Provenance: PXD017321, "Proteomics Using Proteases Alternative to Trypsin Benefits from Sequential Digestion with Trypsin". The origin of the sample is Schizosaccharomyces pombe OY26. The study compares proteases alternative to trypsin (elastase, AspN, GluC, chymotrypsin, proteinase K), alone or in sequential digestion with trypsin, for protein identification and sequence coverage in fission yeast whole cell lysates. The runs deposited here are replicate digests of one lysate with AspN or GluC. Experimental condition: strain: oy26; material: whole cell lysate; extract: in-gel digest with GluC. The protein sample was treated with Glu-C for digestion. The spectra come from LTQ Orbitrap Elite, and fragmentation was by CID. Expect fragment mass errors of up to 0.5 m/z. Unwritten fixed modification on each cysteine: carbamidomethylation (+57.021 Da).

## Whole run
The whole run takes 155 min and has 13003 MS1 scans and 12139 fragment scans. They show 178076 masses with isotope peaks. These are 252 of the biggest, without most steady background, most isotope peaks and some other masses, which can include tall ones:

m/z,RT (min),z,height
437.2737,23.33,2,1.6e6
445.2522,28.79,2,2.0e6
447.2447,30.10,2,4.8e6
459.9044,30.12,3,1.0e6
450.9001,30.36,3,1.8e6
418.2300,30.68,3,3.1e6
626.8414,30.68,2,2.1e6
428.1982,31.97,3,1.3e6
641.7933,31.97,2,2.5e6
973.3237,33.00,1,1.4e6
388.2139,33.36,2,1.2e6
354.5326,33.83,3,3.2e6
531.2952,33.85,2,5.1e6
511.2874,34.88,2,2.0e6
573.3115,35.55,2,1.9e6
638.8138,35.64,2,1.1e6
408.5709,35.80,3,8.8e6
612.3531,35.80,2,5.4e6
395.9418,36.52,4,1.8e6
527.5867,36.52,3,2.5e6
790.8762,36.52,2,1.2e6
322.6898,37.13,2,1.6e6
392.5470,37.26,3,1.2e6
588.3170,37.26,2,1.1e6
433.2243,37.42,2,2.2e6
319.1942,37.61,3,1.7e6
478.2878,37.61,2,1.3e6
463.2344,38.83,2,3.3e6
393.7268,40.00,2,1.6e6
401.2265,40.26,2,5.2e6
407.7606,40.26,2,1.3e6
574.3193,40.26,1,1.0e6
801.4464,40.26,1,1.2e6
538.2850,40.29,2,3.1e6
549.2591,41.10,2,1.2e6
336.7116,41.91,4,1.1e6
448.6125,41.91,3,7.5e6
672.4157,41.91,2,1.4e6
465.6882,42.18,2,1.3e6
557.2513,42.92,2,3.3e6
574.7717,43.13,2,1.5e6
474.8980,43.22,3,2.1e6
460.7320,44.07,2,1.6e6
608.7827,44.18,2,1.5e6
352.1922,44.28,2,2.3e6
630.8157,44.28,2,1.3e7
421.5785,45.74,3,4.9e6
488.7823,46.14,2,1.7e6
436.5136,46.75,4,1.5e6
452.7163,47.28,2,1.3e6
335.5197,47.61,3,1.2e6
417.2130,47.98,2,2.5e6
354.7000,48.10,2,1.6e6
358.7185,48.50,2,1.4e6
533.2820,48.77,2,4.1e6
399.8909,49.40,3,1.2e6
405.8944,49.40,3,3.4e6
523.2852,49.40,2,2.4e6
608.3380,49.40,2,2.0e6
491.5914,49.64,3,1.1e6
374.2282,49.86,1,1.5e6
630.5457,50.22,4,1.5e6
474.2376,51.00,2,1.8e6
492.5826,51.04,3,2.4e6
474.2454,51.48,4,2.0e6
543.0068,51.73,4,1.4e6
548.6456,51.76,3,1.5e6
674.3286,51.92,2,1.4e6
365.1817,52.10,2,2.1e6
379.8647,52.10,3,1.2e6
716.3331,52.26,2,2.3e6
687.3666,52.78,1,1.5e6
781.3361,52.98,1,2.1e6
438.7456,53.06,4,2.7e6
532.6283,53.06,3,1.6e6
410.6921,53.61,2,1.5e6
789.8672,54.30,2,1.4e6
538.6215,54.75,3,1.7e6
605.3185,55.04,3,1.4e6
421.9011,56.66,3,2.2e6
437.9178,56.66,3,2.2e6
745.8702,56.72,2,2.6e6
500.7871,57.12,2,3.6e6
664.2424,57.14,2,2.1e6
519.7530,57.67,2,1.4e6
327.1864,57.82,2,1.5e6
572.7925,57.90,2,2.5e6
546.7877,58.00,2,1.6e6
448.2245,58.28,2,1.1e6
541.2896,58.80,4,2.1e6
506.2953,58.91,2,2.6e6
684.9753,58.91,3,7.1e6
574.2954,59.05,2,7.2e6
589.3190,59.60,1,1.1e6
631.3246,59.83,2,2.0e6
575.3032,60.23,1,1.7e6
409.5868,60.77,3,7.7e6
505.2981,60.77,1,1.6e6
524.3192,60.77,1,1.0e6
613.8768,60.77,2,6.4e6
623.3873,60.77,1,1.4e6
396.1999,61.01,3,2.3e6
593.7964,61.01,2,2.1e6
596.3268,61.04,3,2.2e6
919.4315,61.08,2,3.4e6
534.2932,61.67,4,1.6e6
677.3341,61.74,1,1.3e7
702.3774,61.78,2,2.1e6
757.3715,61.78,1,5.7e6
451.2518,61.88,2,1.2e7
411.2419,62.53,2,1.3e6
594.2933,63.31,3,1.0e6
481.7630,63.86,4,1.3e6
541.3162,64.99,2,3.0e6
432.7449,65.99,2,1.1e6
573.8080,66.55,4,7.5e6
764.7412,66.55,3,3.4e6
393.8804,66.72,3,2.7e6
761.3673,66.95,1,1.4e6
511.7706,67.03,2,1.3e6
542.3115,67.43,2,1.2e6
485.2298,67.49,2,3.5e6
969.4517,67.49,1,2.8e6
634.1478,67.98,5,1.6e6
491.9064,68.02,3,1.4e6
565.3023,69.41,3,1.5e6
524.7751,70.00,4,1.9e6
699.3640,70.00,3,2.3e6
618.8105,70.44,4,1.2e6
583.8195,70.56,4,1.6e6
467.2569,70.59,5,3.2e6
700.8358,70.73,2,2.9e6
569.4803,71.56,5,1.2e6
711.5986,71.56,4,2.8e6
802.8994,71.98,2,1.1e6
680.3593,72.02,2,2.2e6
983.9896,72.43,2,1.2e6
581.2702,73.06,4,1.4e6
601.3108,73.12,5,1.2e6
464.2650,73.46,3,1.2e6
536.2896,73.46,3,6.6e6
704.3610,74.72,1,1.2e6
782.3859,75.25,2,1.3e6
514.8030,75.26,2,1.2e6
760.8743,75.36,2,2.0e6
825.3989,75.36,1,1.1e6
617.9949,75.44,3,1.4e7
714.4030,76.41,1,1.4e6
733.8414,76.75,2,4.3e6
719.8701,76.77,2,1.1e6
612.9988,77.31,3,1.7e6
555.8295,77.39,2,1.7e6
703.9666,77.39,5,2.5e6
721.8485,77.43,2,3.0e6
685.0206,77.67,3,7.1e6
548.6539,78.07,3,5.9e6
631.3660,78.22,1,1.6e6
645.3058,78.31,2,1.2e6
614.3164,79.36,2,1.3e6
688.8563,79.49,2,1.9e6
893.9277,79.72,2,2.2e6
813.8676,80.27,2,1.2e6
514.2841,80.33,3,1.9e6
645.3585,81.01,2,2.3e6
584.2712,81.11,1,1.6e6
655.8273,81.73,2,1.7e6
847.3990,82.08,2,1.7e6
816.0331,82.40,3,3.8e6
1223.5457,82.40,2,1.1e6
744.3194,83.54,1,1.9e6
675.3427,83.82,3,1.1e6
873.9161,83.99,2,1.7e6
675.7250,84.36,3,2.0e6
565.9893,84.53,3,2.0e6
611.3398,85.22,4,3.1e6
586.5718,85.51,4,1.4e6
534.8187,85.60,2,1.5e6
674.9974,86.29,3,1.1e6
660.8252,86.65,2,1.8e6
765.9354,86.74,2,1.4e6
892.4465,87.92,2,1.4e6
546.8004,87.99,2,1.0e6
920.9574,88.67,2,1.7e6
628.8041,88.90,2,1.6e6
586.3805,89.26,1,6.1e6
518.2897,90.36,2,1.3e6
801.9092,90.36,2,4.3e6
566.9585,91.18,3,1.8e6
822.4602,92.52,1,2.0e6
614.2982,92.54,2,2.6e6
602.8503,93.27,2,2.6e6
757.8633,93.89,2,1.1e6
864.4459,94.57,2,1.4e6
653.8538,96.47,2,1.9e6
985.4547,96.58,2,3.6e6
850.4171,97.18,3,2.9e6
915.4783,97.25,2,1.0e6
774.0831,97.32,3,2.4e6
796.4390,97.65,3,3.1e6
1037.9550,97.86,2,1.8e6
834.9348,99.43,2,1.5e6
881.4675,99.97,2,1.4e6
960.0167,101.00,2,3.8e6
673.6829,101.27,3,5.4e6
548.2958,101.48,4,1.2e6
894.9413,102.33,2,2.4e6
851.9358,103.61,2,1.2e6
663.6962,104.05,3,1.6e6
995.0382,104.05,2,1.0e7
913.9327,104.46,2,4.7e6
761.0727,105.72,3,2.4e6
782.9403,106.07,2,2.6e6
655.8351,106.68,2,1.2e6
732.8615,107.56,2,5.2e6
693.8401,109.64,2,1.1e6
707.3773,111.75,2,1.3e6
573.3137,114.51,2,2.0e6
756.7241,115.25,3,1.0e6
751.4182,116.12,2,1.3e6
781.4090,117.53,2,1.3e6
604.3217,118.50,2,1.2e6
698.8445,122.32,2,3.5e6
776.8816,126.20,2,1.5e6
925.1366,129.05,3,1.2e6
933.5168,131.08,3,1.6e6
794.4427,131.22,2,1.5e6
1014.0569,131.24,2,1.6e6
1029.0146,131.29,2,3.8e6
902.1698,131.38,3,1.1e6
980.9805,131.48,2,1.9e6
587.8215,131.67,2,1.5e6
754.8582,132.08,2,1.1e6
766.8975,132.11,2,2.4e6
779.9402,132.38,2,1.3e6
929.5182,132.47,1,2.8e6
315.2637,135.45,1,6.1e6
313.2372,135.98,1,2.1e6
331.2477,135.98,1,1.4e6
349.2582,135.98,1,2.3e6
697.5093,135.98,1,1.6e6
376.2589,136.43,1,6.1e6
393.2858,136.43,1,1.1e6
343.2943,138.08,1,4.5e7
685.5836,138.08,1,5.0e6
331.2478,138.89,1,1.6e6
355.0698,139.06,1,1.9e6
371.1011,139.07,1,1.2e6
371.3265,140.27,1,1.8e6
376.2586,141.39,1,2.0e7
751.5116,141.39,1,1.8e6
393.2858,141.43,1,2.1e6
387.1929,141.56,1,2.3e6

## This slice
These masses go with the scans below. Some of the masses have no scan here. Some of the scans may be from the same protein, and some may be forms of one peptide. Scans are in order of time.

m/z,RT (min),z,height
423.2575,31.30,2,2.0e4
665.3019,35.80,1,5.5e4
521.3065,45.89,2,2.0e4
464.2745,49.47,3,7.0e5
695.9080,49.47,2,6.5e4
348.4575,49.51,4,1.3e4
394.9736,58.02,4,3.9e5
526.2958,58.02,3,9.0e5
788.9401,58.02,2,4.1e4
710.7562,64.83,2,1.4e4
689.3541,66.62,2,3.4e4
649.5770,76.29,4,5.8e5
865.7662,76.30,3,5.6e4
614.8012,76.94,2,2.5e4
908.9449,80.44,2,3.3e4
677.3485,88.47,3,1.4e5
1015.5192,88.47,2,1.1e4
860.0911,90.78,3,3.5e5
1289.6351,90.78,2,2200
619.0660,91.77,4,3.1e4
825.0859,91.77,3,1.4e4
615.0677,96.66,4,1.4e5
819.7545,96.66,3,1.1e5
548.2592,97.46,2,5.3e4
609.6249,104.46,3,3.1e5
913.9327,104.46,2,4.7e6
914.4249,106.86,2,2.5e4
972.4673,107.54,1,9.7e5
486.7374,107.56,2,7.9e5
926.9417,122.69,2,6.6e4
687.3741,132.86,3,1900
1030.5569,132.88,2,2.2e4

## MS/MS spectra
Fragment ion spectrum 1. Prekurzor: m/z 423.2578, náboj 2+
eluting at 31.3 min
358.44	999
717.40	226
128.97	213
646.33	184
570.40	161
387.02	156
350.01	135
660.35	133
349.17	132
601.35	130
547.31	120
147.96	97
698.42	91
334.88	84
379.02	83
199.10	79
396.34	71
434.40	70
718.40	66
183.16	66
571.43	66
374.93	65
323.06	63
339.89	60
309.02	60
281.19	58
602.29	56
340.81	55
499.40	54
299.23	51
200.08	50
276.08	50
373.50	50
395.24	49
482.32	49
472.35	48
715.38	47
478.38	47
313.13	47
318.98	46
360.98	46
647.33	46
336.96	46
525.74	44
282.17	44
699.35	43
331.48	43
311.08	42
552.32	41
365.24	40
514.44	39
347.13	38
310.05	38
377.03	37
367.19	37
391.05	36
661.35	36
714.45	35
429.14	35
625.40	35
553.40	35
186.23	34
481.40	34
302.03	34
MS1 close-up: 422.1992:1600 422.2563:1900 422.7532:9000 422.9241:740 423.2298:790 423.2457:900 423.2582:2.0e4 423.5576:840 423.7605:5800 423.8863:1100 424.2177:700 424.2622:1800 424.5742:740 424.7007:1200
Sequences that fit:
1) KAVLSAKE (99%)
From: N-terminal acetyltransferase B complex subunit arm1 (arm1, Q9Y809)
Annotation:
147.96 → y1
183.16 → b2-NH3
276.08 → y2
281.19 → b3-H2O
299.23 → b3
347.13 → y3
395.24 → b4-NH3
482.32 → b5-NH3
499.40 → b5
547.31 → y5
552.32 → b6-H2O
570.40 → b6
571.43 → b6+i
646.33 → y6
647.33 → y6+i
698.42 → b7
717.40 → y7
718.40 → y7+i

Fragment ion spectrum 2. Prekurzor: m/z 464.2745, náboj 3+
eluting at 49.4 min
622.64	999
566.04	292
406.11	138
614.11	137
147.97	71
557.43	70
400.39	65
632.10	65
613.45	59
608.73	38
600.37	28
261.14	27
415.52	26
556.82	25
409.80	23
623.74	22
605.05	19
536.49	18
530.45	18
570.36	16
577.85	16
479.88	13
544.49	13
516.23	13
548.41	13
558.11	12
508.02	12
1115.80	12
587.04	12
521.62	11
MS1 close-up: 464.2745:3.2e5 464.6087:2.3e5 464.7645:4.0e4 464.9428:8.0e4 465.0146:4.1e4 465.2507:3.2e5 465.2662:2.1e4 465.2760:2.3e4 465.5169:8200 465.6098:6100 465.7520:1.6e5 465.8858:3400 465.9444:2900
Sequences that fit:
1) KTMTKRVLTALE (99%)
From: Fructose-bisphosphate aldolase (fba1, P36580)
Annotation:
147.97 → y1
261.14 → y2
556.82 → b10-H2O(2+)
566.04 → b10(2+)
613.45 → b11-H2O(2+)
622.64 → b11(2+)
632.10 → y11(2+)

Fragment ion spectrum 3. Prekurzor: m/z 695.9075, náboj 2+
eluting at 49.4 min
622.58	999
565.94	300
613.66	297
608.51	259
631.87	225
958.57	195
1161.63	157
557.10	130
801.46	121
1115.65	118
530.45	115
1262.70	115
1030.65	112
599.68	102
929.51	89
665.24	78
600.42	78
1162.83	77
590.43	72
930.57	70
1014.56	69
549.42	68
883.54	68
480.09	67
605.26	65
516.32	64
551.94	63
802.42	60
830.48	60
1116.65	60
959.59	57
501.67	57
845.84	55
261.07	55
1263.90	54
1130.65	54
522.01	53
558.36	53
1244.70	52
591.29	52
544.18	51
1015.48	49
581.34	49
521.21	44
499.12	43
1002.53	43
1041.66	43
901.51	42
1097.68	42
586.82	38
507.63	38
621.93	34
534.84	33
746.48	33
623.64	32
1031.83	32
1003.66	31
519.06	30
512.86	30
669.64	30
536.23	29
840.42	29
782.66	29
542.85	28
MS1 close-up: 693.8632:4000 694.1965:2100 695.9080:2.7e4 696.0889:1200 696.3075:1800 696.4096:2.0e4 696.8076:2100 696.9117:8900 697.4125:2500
The same neutral mass as scan 2, in a different charge state and at about the same time. Shared peaks include scan 2's b10(2+), b11(2+), y2 and y11(2+).
Sequences that fit:
1) KTMTKRVLTALE (99%)
From: Fructose-bisphosphate aldolase (fba1, P36580)
Annotation:
261.07 → y2
530.45 → b9(2+)
565.94 → b10(2+)
581.34 → y10(2+)
590.43 → b5
622.58 → b11(2+)
631.87 → y11(2+)
746.48 → b6
801.46 → y7
802.42 → y7+i
929.51 → y8
958.57 → b8
959.59 → b8+i
1030.65 → y9
1031.83 → y9+i
1041.66 → b9-H2O
1130.65 → b10
1161.63 → y10
1162.83 → y10+i
1244.70 → y11-H2O
1262.70 → y11

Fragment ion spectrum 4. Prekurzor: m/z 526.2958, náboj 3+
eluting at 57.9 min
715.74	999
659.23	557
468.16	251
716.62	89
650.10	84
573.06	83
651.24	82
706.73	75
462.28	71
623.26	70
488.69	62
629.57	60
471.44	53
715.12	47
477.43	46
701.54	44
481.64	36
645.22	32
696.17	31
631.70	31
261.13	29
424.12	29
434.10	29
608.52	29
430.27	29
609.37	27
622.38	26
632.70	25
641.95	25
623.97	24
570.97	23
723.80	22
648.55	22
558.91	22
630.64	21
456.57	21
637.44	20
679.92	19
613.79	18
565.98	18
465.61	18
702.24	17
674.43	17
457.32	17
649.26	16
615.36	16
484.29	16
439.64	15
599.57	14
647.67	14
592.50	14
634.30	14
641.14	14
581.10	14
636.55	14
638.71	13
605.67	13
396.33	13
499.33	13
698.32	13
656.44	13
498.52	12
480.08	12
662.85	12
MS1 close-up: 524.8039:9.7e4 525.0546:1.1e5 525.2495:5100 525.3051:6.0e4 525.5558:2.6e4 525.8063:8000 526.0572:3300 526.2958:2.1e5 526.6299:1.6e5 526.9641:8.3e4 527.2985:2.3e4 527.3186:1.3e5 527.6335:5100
Relative to scan 2, this peptide measures about 186.06 Da heavier. Shared peaks include that scan's y2. Shifted by that mass, divided by the ion's charge: scan 2's b10(2+) to 659.23 (b12(2+) here), b11(2+) to 715.74 (b13(2+) here).
Sequences that fit:
1) GEKTMTKRVLTALE (99%)
From: Fructose-bisphosphate aldolase (fba1, P36580)
Annotation:
261.13 → y2
573.06 → b10(2+)
650.10 → b12-H2O(2+)
659.23 → b12(2+)
715.74 → b13(2+)

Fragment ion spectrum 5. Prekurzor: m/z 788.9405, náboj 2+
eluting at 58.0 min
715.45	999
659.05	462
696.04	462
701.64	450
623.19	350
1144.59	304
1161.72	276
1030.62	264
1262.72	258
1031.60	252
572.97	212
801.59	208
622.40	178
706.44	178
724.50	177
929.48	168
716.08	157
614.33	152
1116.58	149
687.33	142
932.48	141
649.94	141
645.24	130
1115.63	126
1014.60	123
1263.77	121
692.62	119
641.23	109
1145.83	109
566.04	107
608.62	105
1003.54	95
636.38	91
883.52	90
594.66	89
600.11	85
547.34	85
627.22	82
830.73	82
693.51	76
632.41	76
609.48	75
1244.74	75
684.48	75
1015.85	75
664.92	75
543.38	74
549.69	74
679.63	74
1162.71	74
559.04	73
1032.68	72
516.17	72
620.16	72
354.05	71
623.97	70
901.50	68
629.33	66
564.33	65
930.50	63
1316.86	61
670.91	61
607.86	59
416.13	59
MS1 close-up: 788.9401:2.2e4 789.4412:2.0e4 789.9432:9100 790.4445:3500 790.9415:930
Compared with scan 3, the neutral mass is about 186.07 Da heavier. The peaks in common include scan 3's y7, y8, y9, y10 and y11. Shifted by that mass, divided by the ion's charge: that scan's b6 to 932.48 (b8 here), b8 to 1144.59 (b10 here), b10 to 1316.86 (b12 here), b10(2+) to 659.05 (b12(2+) here), b11(2+) to 715.45 (b13(2+) here).
Sequences that fit:
1) GEKTMTKRVLTALE (99%)
From: Fructose-bisphosphate aldolase (fba1, P36580)
Annotation:
416.13 → b4
547.34 → b5
620.16 → a6
623.19 → b11(2+) or y11-H2O(2+)
645.24 → y6
659.05 → b12(2+)
696.04 → y12(2+)
715.45 → b13(2+)
801.59 → y7
929.48 → y8
930.50 → y8+i
932.48 → b8
1003.54 → a9
1014.60 → b9-NH3
1030.62 → y9
1144.59 → b10
1161.72 → y10
1162.71 → y10+i
1244.74 → y11-H2O
1262.72 → y11
1263.77 → y11+i
1316.86 → b12

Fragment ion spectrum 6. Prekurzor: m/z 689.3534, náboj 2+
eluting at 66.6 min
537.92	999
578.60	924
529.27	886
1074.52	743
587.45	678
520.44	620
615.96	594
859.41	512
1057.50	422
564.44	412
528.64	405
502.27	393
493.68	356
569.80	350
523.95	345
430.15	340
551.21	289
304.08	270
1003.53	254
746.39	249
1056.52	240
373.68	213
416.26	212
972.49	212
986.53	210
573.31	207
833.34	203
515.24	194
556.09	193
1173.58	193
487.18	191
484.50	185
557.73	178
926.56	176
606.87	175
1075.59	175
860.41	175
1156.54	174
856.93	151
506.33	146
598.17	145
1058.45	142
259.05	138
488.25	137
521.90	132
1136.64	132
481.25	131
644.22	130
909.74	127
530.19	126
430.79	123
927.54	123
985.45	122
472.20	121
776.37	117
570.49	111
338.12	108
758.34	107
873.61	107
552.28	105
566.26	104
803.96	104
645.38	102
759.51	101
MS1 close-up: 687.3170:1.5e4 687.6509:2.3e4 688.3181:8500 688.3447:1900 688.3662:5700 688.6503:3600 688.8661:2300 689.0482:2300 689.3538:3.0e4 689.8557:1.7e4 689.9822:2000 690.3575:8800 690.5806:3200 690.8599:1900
Sequences that fit:
1) QIKQYDNLAVGE (99%)
From: Mitochondrial import receptor subunit tom5 (tom5, G2TRP7)
Annotation:
304.08 → y3
481.25 → b4-NH3
502.27 → b8(2+)
537.92 → b9(2+)
587.45 → b10(2+)
615.96 → b11(2+)
644.22 → b5-NH3
758.34 → b6-H2O
776.37 → b6
985.45 → b8-H2O
986.53 → b8-NH3
1003.53 → b8
1056.52 → b9-H2O
1074.52 → b9
1075.59 → b9+i
1136.64 → y10
1156.54 → b10-NH3
1173.58 → b10

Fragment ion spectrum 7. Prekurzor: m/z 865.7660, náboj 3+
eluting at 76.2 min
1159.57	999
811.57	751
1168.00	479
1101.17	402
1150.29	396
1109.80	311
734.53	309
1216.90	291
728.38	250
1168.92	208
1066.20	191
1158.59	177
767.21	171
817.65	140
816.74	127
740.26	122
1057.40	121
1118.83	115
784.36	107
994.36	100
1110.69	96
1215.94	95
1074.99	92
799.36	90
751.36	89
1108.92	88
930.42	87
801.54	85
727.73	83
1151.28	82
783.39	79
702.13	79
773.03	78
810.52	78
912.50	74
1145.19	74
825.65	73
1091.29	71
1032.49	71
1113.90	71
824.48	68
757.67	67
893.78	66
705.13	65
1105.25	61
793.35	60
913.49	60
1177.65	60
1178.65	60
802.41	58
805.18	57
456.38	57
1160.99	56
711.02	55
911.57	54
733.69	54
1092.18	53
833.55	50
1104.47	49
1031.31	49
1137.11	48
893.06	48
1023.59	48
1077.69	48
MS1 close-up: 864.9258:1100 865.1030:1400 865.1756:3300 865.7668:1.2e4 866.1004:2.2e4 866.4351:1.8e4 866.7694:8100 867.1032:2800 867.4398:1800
Sequences that fit:
1) QLKTTNDKPVFFVFHGGSGSSVNE (90%)
From: Fructose-bisphosphate aldolase (fba1, P36580)
Annotation:
751.36 → b13-NH3(2+) or b13-H2O(2+)
783.39 → b7-H2O
784.36 → b7-NH3
793.35 → y9
801.54 → b7
833.55 → b14(2+)
911.57 → b8-H2O
930.42 → y10
1031.31 → b19(2+)
1074.99 → b20(2+)
1158.59 → b22-H2O(2+) or y12-H2O
1168.00 → b22(2+)
1177.65 → y22(2+)

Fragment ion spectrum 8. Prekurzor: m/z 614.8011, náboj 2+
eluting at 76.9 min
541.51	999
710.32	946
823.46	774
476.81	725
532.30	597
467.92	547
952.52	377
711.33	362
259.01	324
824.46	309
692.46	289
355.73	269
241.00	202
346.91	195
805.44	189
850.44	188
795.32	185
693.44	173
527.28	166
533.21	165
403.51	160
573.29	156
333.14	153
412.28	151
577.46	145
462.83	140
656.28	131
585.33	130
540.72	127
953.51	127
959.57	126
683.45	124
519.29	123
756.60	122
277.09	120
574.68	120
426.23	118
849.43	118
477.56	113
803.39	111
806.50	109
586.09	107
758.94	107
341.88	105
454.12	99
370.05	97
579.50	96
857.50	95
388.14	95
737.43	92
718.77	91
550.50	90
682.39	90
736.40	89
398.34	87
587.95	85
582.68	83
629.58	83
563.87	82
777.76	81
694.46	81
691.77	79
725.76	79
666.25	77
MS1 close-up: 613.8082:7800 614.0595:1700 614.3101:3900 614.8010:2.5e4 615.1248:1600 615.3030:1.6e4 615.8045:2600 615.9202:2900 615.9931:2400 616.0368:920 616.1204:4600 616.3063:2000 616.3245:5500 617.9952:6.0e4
Sequences that fit: unknown

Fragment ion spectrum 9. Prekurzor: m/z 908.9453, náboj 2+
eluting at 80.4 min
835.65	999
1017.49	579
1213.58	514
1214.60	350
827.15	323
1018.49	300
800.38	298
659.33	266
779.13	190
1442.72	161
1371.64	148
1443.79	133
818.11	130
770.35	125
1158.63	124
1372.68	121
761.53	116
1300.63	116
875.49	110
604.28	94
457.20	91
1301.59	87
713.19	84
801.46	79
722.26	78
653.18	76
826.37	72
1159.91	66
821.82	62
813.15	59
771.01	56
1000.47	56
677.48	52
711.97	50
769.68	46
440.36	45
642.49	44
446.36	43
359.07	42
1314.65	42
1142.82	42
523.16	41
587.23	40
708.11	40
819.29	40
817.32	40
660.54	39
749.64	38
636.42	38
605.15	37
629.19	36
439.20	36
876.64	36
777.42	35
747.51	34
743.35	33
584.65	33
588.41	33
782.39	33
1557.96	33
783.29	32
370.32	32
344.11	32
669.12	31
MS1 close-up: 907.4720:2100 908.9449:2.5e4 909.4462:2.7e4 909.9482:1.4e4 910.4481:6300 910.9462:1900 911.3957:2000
Sequences that fit:
1) ATSNERPFNPVSAANLE (99%)
From: Enhancer of mRNA-decapping protein 4-like protein pdc1 (pdc1, O13892)
Annotation:
446.36 → y4
587.23 → y6-NH3
604.28 → y6
605.15 → y6+i
659.33 → b6
782.39 → y8-H2O
800.38 → y8
801.46 → y8+i
835.65 → b16(2+)
875.49 → a8
1000.47 → b9-NH3
1017.49 → b9
1018.49 → b9+i
1158.63 → y11
1213.58 → b11
1214.60 → b11+i
1300.63 → b12
1301.59 → b12+i
1314.65 → y12
1371.64 → b13
1372.68 → b13+i
1442.72 → b14

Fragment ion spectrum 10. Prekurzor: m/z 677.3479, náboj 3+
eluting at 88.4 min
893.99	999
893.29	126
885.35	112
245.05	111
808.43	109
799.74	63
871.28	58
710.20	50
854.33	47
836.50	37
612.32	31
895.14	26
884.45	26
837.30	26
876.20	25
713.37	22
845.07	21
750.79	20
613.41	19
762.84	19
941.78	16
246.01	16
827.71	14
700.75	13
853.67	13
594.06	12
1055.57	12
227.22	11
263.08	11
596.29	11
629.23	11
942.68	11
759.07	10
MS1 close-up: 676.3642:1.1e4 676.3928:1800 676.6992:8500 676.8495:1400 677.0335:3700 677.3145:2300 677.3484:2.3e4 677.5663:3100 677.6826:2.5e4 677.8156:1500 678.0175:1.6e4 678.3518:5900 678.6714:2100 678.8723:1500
Sequences that fit:
1) YVLKYKDYLMTPVGNPE (99%)
From: Fructose-bisphosphate aldolase (fba1, P36580)
Annotation:
245.05 → y2
612.32 → y6
710.20 → b11(2+)
713.37 → y7
808.43 → b13(2+)
836.50 → b14(2+)
885.35 → b15-NH3(2+)
893.29 → b15(2+) or b7-NH3

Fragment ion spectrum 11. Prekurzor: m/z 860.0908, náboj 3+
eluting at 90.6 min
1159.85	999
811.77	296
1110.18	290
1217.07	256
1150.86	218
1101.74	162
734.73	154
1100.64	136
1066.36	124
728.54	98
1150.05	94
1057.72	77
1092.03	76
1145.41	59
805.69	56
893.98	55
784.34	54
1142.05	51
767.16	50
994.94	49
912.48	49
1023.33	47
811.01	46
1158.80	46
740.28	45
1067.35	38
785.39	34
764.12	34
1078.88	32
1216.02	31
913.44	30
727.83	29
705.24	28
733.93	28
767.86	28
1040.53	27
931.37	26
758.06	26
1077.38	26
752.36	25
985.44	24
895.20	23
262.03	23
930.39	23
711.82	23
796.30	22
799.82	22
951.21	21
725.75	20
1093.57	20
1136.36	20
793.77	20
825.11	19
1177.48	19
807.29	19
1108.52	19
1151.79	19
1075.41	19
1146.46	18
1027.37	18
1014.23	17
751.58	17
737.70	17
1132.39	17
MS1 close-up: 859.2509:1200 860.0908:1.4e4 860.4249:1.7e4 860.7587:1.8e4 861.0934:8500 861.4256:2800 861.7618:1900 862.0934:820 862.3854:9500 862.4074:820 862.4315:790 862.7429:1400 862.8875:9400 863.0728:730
Against scan 7, this peptide measures about 17.03 Da lighter. Recurring here: scan 7's y10. Shifted by that mass, divided by the ion's charge: that scan's b7 to 784.34, b20(2+) to 1066.36.
Sequences that fit:
1) [Gln->pyro-Glu]-QLKTTNDKPVFFVFHGGSGSSVNE (90%)
From: Fructose-bisphosphate aldolase (fba1, P36580)
Annotation:
262.03 → y2
784.34 → b7
930.39 → y10
1066.36 → b20(2+)
1077.38 → y11
1100.64 → b21-H2O(2+)
1150.05 → b22-H2O(2+)
1216.02 → b23(2+)

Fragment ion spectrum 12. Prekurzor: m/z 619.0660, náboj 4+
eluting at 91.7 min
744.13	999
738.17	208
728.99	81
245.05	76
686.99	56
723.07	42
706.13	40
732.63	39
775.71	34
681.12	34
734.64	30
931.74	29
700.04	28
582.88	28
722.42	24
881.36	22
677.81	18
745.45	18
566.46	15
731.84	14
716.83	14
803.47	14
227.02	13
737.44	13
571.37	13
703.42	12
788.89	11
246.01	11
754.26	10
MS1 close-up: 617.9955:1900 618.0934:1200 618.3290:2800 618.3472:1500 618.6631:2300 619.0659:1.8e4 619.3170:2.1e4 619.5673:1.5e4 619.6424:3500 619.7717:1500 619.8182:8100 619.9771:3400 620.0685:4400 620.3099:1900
Sequences that fit:
1) GVRDYVLKYKDYLM[Oxidation]TPVGNPE (90%)
From: Fructose-bisphosphate aldolase (fba1, P36580)
Annotation:
245.05 → y2
686.99 → b17(3+)
738.17 → b19-NH3(3+) or b19-H2O(3+)
744.13 → b19(3+)
881.36 → b14(2+)

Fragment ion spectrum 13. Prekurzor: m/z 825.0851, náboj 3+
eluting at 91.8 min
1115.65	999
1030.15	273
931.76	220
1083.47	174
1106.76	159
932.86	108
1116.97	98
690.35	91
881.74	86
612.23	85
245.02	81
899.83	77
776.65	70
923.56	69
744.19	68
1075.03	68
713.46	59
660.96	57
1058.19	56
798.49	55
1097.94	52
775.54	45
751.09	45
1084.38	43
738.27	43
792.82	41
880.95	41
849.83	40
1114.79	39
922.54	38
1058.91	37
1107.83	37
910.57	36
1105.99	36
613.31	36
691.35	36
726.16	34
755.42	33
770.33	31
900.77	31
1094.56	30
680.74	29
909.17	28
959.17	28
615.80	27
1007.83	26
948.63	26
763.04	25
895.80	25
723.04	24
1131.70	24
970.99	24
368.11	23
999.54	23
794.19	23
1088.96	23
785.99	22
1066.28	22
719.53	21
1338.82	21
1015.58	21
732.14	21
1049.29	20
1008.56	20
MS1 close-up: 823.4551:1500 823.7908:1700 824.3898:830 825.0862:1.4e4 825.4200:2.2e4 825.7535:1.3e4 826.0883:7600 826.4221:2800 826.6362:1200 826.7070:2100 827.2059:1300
Relative to scan 10, the neutral mass is about 443.21 Da heavier. Shared peaks include that scan's y2, y6 and y7. Shifted by that mass, divided by the ion's charge: scan 10's b11(2+) to 931.76 (b15(2+) here), b14(2+) to 1058.19 (b18(2+) here).
Sequences that fit:
1) GVRDYVLKYKDYLM[Oxidation]TPVGNPE (90%)
From: Fructose-bisphosphate aldolase (fba1, P36580)
Annotation:
245.02 → y2
612.23 → y6
613.31 → y6+i
690.35 → b6 or y12(2+)
713.46 → y7
751.09 → b12(2+)
880.95 → b14(2+)
931.76 → b15(2+)
1058.19 → b18(2+)
1094.56 → b9

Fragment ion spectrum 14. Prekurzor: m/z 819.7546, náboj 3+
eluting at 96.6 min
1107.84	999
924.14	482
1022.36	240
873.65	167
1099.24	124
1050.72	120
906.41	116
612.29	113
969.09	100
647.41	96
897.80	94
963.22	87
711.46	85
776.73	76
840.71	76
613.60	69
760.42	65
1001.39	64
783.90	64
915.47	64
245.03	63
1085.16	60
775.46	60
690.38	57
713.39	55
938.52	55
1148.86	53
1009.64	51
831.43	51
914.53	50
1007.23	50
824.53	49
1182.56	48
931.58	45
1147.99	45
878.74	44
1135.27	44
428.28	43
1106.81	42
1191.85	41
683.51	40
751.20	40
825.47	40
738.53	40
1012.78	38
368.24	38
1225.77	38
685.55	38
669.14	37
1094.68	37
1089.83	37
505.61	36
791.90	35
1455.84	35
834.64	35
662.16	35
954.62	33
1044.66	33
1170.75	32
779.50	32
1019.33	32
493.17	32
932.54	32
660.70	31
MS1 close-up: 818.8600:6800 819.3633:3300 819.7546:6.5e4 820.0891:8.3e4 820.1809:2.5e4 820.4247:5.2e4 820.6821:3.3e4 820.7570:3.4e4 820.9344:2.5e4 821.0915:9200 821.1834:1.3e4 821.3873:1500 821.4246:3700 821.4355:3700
Compared with scan 13, this peptide measures about 15.99 Da lighter. Shared peaks include scan 13's b9, b12(2+), y2, y6 and y7.
Sequences that fit:
1) GVRDYVLKYKDYLMTPVGNPE (90%)
From: Fructose-bisphosphate aldolase (fba1, P36580)
Annotation:
245.03 → y2
428.28 → b4
612.29 → y6
690.38 → b6
713.39 → y7
751.20 → b12(2+)
931.58 → b8
932.54 → b8+i
963.22 → b16-H2O(2+)
1094.68 → b9

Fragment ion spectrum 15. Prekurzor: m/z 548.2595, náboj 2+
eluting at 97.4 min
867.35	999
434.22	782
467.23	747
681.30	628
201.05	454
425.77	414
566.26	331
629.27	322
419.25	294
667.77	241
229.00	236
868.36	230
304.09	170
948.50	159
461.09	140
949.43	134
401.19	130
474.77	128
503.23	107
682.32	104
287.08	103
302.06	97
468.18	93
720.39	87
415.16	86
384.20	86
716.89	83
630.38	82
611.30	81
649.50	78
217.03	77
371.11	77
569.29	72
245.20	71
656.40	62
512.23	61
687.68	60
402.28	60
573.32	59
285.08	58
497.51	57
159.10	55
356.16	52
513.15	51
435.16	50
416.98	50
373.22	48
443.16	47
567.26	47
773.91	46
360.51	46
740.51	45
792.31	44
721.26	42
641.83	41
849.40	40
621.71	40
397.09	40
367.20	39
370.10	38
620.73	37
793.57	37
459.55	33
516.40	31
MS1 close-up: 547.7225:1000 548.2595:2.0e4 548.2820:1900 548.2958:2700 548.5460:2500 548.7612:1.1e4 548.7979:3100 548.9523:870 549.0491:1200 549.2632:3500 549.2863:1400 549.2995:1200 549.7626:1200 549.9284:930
Sequences that fit:
1) DIWDVYRE (99%)
From: Fructose-bisphosphate aldolase (fba1, P36580)
Annotation:
159.10 → Imm-W
201.05 → a2
229.00 → b2
287.08 → y2-NH3
304.09 → y2
397.09 → b3-H2O
415.16 → b3
434.22 → y6(2+)
467.23 → y3
468.18 → y3+i
474.77 → b7(2+)
512.23 → b4-H2O
566.26 → y4
567.26 → y4+i
611.30 → b5-H2O
629.27 → b5
630.38 → b5+i
681.30 → y5
682.32 → y5+i
792.31 → b6
849.40 → y6-H2O
867.35 → y6
868.36 → y6+i
948.50 → b7

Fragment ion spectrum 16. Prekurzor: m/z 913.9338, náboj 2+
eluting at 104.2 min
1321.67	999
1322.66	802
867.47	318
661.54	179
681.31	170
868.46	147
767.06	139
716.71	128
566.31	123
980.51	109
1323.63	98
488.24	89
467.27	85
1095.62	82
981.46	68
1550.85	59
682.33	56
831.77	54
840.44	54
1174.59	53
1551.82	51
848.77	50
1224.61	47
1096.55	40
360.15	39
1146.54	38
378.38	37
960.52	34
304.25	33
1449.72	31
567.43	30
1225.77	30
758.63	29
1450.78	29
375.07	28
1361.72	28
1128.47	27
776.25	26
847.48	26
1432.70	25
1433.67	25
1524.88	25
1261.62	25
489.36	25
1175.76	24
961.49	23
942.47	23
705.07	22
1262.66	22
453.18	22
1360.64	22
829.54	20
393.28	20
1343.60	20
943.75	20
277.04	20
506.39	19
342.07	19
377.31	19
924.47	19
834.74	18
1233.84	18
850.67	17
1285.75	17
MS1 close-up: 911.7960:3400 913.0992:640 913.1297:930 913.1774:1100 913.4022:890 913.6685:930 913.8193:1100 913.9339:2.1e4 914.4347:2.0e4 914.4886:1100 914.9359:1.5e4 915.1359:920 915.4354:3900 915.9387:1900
Relative to scan 15, this peptide measures about 731.35 Da heavier. Shared peaks include that scan's y2, y3, y4, y5 and y6. Moved by the same mass: scan 15's b2 to 960.52 (b8 here), b3 to 1146.54 (b9 here), b5 to 1360.64 (b11 here).
Sequences that fit:
1) LYTQPEDIWDVYRE (99%)
From: Fructose-bisphosphate aldolase (fba1, P36580)
Annotation:
304.25 → y2
360.15 → b3-H2O
378.38 → b3
467.27 → y3
488.24 → b4-H2O
506.39 → b4
566.31 → y4
567.43 → y4+i
661.54 → y10(2+)
681.31 → y5
682.33 → y5+i
767.06 → y12-H2O(2+)
829.54 → b7-H2O
847.48 → b7
867.47 → y6
868.46 → y6+i
942.47 → b8-H2O
960.52 → b8
961.49 → b8+i
980.51 → y7
981.46 → y7+i
1095.62 → y8
1096.55 → y8+i
1146.54 → b9
1224.61 → y9
1225.77 → y9+i
1261.62 → b10
1262.66 → b10+i
1321.67 → y10
1322.66 → y10+i
1343.60 → b11-NH3
1360.64 → b11
1432.70 → y11-NH3
1433.67 → y11-NH3+i
1449.72 → y11
1450.78 → y11+i
1550.85 → y12
1551.82 → y12+i

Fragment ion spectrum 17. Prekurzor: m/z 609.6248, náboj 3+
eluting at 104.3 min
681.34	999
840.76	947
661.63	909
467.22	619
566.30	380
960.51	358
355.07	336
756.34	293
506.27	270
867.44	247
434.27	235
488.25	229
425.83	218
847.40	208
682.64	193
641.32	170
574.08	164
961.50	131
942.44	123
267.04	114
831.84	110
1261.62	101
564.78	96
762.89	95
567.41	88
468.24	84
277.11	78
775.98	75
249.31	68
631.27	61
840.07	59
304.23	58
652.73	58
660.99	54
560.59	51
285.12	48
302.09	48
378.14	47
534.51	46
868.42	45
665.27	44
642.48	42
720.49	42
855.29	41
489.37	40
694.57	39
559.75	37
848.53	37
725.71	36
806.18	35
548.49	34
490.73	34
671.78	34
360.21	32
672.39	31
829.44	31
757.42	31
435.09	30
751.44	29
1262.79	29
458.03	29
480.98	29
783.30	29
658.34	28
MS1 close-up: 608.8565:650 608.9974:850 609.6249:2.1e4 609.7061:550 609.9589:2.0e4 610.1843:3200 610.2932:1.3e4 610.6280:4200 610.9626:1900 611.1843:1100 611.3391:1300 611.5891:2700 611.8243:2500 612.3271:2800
Same neutral mass as scan 16, at another charge and at about the same time. Shared peaks include scan 16's b8, b10, y2, y3, y4, y5, y6 and y10(2+).
Sequences that fit:
1) LYTQPEDIWDVYRE (99%)
From: Fructose-bisphosphate aldolase (fba1, P36580)
Annotation:
277.11 → b2
304.23 → y2
360.21 → b3-H2O
378.14 → b3
434.27 → y6(2+)
467.22 → y3
468.24 → y3+i
480.98 → b8(2+)
488.25 → b4-H2O
489.37 → b4-H2O+i
490.73 → y7(2+)
506.27 → b4
564.78 → b9-H2O(2+)
566.30 → y4
567.41 → y4+i
574.08 → b9(2+)
631.27 → b10(2+)
661.63 → y10(2+)
681.34 → y5
775.98 → y12(2+)
829.44 → b7-H2O
831.84 → b13-H2O(2+) or b13-NH3(2+)
840.76 → b13(2+)
847.40 → b7
848.53 → b7+i
867.44 → y6
868.42 → y6+i
942.44 → b8-H2O
960.51 → b8
961.50 → b8+i
1261.62 → b10
1262.79 → b10+i

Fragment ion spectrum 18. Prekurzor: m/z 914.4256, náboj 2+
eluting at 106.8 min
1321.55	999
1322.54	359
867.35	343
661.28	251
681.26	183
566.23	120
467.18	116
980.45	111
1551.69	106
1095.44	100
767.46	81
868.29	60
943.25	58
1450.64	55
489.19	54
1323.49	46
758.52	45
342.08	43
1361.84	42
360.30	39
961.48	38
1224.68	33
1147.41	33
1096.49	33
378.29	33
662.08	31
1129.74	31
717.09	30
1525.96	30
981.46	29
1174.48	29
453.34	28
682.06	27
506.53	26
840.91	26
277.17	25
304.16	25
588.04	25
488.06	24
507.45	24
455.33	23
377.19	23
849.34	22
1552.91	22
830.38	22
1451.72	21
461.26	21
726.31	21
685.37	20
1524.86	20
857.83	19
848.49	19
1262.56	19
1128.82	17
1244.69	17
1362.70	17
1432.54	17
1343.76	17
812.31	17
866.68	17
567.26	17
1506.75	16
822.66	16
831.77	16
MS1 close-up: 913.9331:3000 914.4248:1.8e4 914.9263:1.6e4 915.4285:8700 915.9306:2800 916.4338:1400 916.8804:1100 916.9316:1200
Compared with scan 16, the neutral mass is about 0.98 Da heavier. The peaks in common include that scan's y3, y4, y5, y6, y7, y8, y10 and y10(2+).
Sequences that fit:
1) LYTQ[Deamidated]PEDIWDVYRE (98%)
From: Fructose-bisphosphate aldolase (fba1, P36580)
Annotation:
277.17 → b2
304.16 → y2
360.30 → b3-H2O
378.29 → b3
467.18 → y3
489.19 → b4-H2O
566.23 → y4
567.26 → y4+i
661.28 → y10(2+)
681.26 → y5
682.06 → y5+i
767.46 → y12-H2O(2+)
830.38 → b7-H2O
840.91 → b13(2+)
849.34 → y6-H2O
867.35 → y6
868.29 → y6+i
961.48 → b8
980.45 → y7
981.46 → y7+i
1095.44 → y8
1096.49 → y8+i
1147.41 → b9
1262.56 → b10
1321.55 → y10
1322.54 → y10+i
1450.64 → y11
1451.72 → y11+i
1551.69 → y12

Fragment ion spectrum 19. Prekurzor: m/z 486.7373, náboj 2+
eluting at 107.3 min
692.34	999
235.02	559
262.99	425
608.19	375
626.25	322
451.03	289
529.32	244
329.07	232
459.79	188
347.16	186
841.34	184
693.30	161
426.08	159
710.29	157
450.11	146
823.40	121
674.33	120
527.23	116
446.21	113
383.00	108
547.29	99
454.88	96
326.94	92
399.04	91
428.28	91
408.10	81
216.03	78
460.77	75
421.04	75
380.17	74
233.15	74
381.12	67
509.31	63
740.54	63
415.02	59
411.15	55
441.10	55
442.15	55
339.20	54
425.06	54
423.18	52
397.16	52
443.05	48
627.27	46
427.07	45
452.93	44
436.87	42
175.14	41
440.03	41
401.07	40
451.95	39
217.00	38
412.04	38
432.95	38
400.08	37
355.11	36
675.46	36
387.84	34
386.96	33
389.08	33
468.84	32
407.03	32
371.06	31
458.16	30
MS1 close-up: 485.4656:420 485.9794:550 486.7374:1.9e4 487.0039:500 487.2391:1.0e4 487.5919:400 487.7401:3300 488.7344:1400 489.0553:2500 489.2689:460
Sequences that fit:
1) DFYTVNTL (99%)
From: Fructose-bisphosphate aldolase (fba1, P36580)
Annotation:
233.15 → y2
235.02 → a2
262.99 → b2
329.07 → y3-H2O
347.16 → y3
408.10 → b3-H2O
426.08 → b3
427.07 → b3+i
428.28 → y4-H2O
446.21 → y4
527.23 → b4
529.32 → y5-H2O
547.29 → y5
608.19 → b5-H2O
626.25 → b5
627.27 → b5+i
710.29 → y6
823.40 → b7-H2O
841.34 → b7

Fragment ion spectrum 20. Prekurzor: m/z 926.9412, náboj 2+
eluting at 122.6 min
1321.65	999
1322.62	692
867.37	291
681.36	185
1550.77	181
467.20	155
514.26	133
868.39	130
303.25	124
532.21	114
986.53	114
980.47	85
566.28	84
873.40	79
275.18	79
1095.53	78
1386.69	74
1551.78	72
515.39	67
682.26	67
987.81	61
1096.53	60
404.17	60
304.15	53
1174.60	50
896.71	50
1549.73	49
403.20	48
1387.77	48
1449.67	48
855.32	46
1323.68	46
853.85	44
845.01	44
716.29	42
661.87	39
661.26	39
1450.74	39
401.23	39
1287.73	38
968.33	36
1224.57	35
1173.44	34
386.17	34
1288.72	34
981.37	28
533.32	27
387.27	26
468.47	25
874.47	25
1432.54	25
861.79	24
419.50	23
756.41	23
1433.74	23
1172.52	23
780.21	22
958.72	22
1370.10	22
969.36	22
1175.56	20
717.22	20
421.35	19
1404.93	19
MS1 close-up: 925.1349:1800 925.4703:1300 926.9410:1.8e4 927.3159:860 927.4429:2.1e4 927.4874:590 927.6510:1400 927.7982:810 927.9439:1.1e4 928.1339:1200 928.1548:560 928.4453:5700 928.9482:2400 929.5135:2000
Relative to scan 16, the neutral mass is about 26.01 Da heavier. Recurring here: scan 16's y6, y7, y8, y9, y10, y10(2+), y11 and y12. Shifted by that mass: that scan's b3 to 404.17, b4 to 532.21, b7 to 873.40, b8 to 986.53, b9 to 1172.52.
Sequences that fit:
1) [Delta:H(2)C(2)]-LYTQPEDIWDVYRE (70%)
From: Fructose-bisphosphate aldolase (fba1, P36580), if the peptide is right
Annotation:
275.18 → a2
303.25 → b2
304.15 → y2
386.17 → b3-H2O
404.17 → b3
467.20 → y3
514.26 → b4-H2O
532.21 → b4
533.32 → b4+i
566.28 → y4
661.26 → y10(2+)
681.36 → y5
682.26 → y5+i
855.32 → b7-H2O
867.37 → y6
868.39 → y6+i
873.40 → b7
874.47 → b7+i
980.47 → y7
981.37 → y7+i
986.53 → b8
1095.53 → y8
1096.53 → y8+i
1172.52 → b9
1224.57 → y9
1287.73 → b10
1288.72 → b10+i
1321.65 → y10
1322.62 → y10+i
1386.69 → b11
1387.77 → b11+i
1449.67 → y11
1450.74 → y11+i
1549.73 → b12
1550.77 → y12
1551.78 → y12+i

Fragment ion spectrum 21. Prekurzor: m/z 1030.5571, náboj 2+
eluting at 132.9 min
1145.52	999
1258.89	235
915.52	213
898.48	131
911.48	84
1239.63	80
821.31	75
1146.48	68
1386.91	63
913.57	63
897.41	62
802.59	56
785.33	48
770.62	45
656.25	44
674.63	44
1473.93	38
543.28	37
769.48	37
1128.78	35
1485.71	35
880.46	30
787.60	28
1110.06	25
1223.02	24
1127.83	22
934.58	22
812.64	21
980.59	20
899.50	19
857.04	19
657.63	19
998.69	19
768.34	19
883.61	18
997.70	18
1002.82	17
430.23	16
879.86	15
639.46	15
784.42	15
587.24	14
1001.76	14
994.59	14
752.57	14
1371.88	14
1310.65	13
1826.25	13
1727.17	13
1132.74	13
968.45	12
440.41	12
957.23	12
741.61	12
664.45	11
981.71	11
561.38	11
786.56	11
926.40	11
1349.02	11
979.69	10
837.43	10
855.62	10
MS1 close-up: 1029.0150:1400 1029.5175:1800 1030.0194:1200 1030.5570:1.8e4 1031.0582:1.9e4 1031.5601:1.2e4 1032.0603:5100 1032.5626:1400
Sequences that fit:
1) LQSVFNLLPNIFSGPVVSE (99%)
From: 26S proteasome regulatory subunit rpn8 (rpn8, O74440)
Annotation:
656.25 → y7-H2O
674.63 → y7
785.33 → b7-NH3
802.59 → b7
821.31 → y8
897.41 → b8-H2O
898.48 → b8-NH3
899.50 → b8-NH3+i
915.52 → b8
934.58 → y9
1128.78 → y11-NH3
1145.52 → y11
1146.48 → y11+i
1239.63 → b11
1258.89 → y12
1386.91 → b12
1473.93 → b13
1485.71 → y14

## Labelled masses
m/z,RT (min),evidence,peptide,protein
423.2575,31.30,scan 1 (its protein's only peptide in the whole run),KAVLSAKE,arm1 (rests on one peptide)
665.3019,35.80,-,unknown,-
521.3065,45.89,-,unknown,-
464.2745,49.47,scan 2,KTMTKRVLTALE,fba1
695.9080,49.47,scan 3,KTMTKRVLTALE,fba1
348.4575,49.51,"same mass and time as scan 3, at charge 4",KTMTKRVLTALE,fba1
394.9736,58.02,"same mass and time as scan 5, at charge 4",GEKTMTKRVLTALE,fba1
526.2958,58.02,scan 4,GEKTMTKRVLTALE,fba1
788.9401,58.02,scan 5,GEKTMTKRVLTALE,fba1
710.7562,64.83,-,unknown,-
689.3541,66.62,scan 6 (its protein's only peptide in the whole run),QIKQYDNLAVGE,tom5 (rests on one peptide)
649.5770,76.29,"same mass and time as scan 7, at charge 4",QLKTTNDKPVFFVFHGGSGSSVNE,fba1
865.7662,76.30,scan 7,QLKTTNDKPVFFVFHGGSGSSVNE,fba1
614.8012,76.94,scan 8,unknown,-
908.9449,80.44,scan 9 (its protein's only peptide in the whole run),ATSNERPFNPVSAANLE,pdc1 (rests on one peptide)
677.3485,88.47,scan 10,YVLKYKDYLMTPVGNPE,fba1
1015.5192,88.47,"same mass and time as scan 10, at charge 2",YVLKYKDYLMTPVGNPE,fba1
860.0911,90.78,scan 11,[Gln->pyro-Glu]-QLKTTNDKPVFFVFHGGSGSSVNE,fba1
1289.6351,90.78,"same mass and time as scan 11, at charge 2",[Gln->pyro-Glu]-QLKTTNDKPVFFVFHGGSGSSVNE,fba1
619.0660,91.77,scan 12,GVRDYVLKYKDYLM[Oxidation]TPVGNPE,fba1
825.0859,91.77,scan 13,GVRDYVLKYKDYLM[Oxidation]TPVGNPE,fba1
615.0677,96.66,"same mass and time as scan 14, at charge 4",GVRDYVLKYKDYLMTPVGNPE,fba1
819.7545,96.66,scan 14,GVRDYVLKYKDYLMTPVGNPE,fba1
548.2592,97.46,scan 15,DIWDVYRE,fba1
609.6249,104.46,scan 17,LYTQPEDIWDVYRE,fba1
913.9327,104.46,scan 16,LYTQPEDIWDVYRE,fba1
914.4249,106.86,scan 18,LYTQ[Deamidated]PEDIWDVYRE,fba1
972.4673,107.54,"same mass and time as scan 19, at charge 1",DFYTVNTL,fba1
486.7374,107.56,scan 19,DFYTVNTL,fba1
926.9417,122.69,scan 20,[Delta:H(2)C(2)]-LYTQPEDIWDVYRE (uncertain),"fba1, if the peptide is right"
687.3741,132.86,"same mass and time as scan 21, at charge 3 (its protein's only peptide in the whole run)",LQSVFNLLPNIFSGPVVSE,rpn8 (rests on one peptide)
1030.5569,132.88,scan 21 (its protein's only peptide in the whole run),LQSVFNLLPNIFSGPVVSE,rpn8 (rests on one peptide)

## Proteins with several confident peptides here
- Scans 2, 3, 4, 5, 7, 10, 11, 12, 13, 14, 15, 16, 17, 18 and 19: 8 peptides of Fructose-bisphosphate aldolase (fba1, P36580). These scans cover residues 194-207, 250-273, 298-318 and 337-358 of its 358 residues. Scan 20 may belong here too.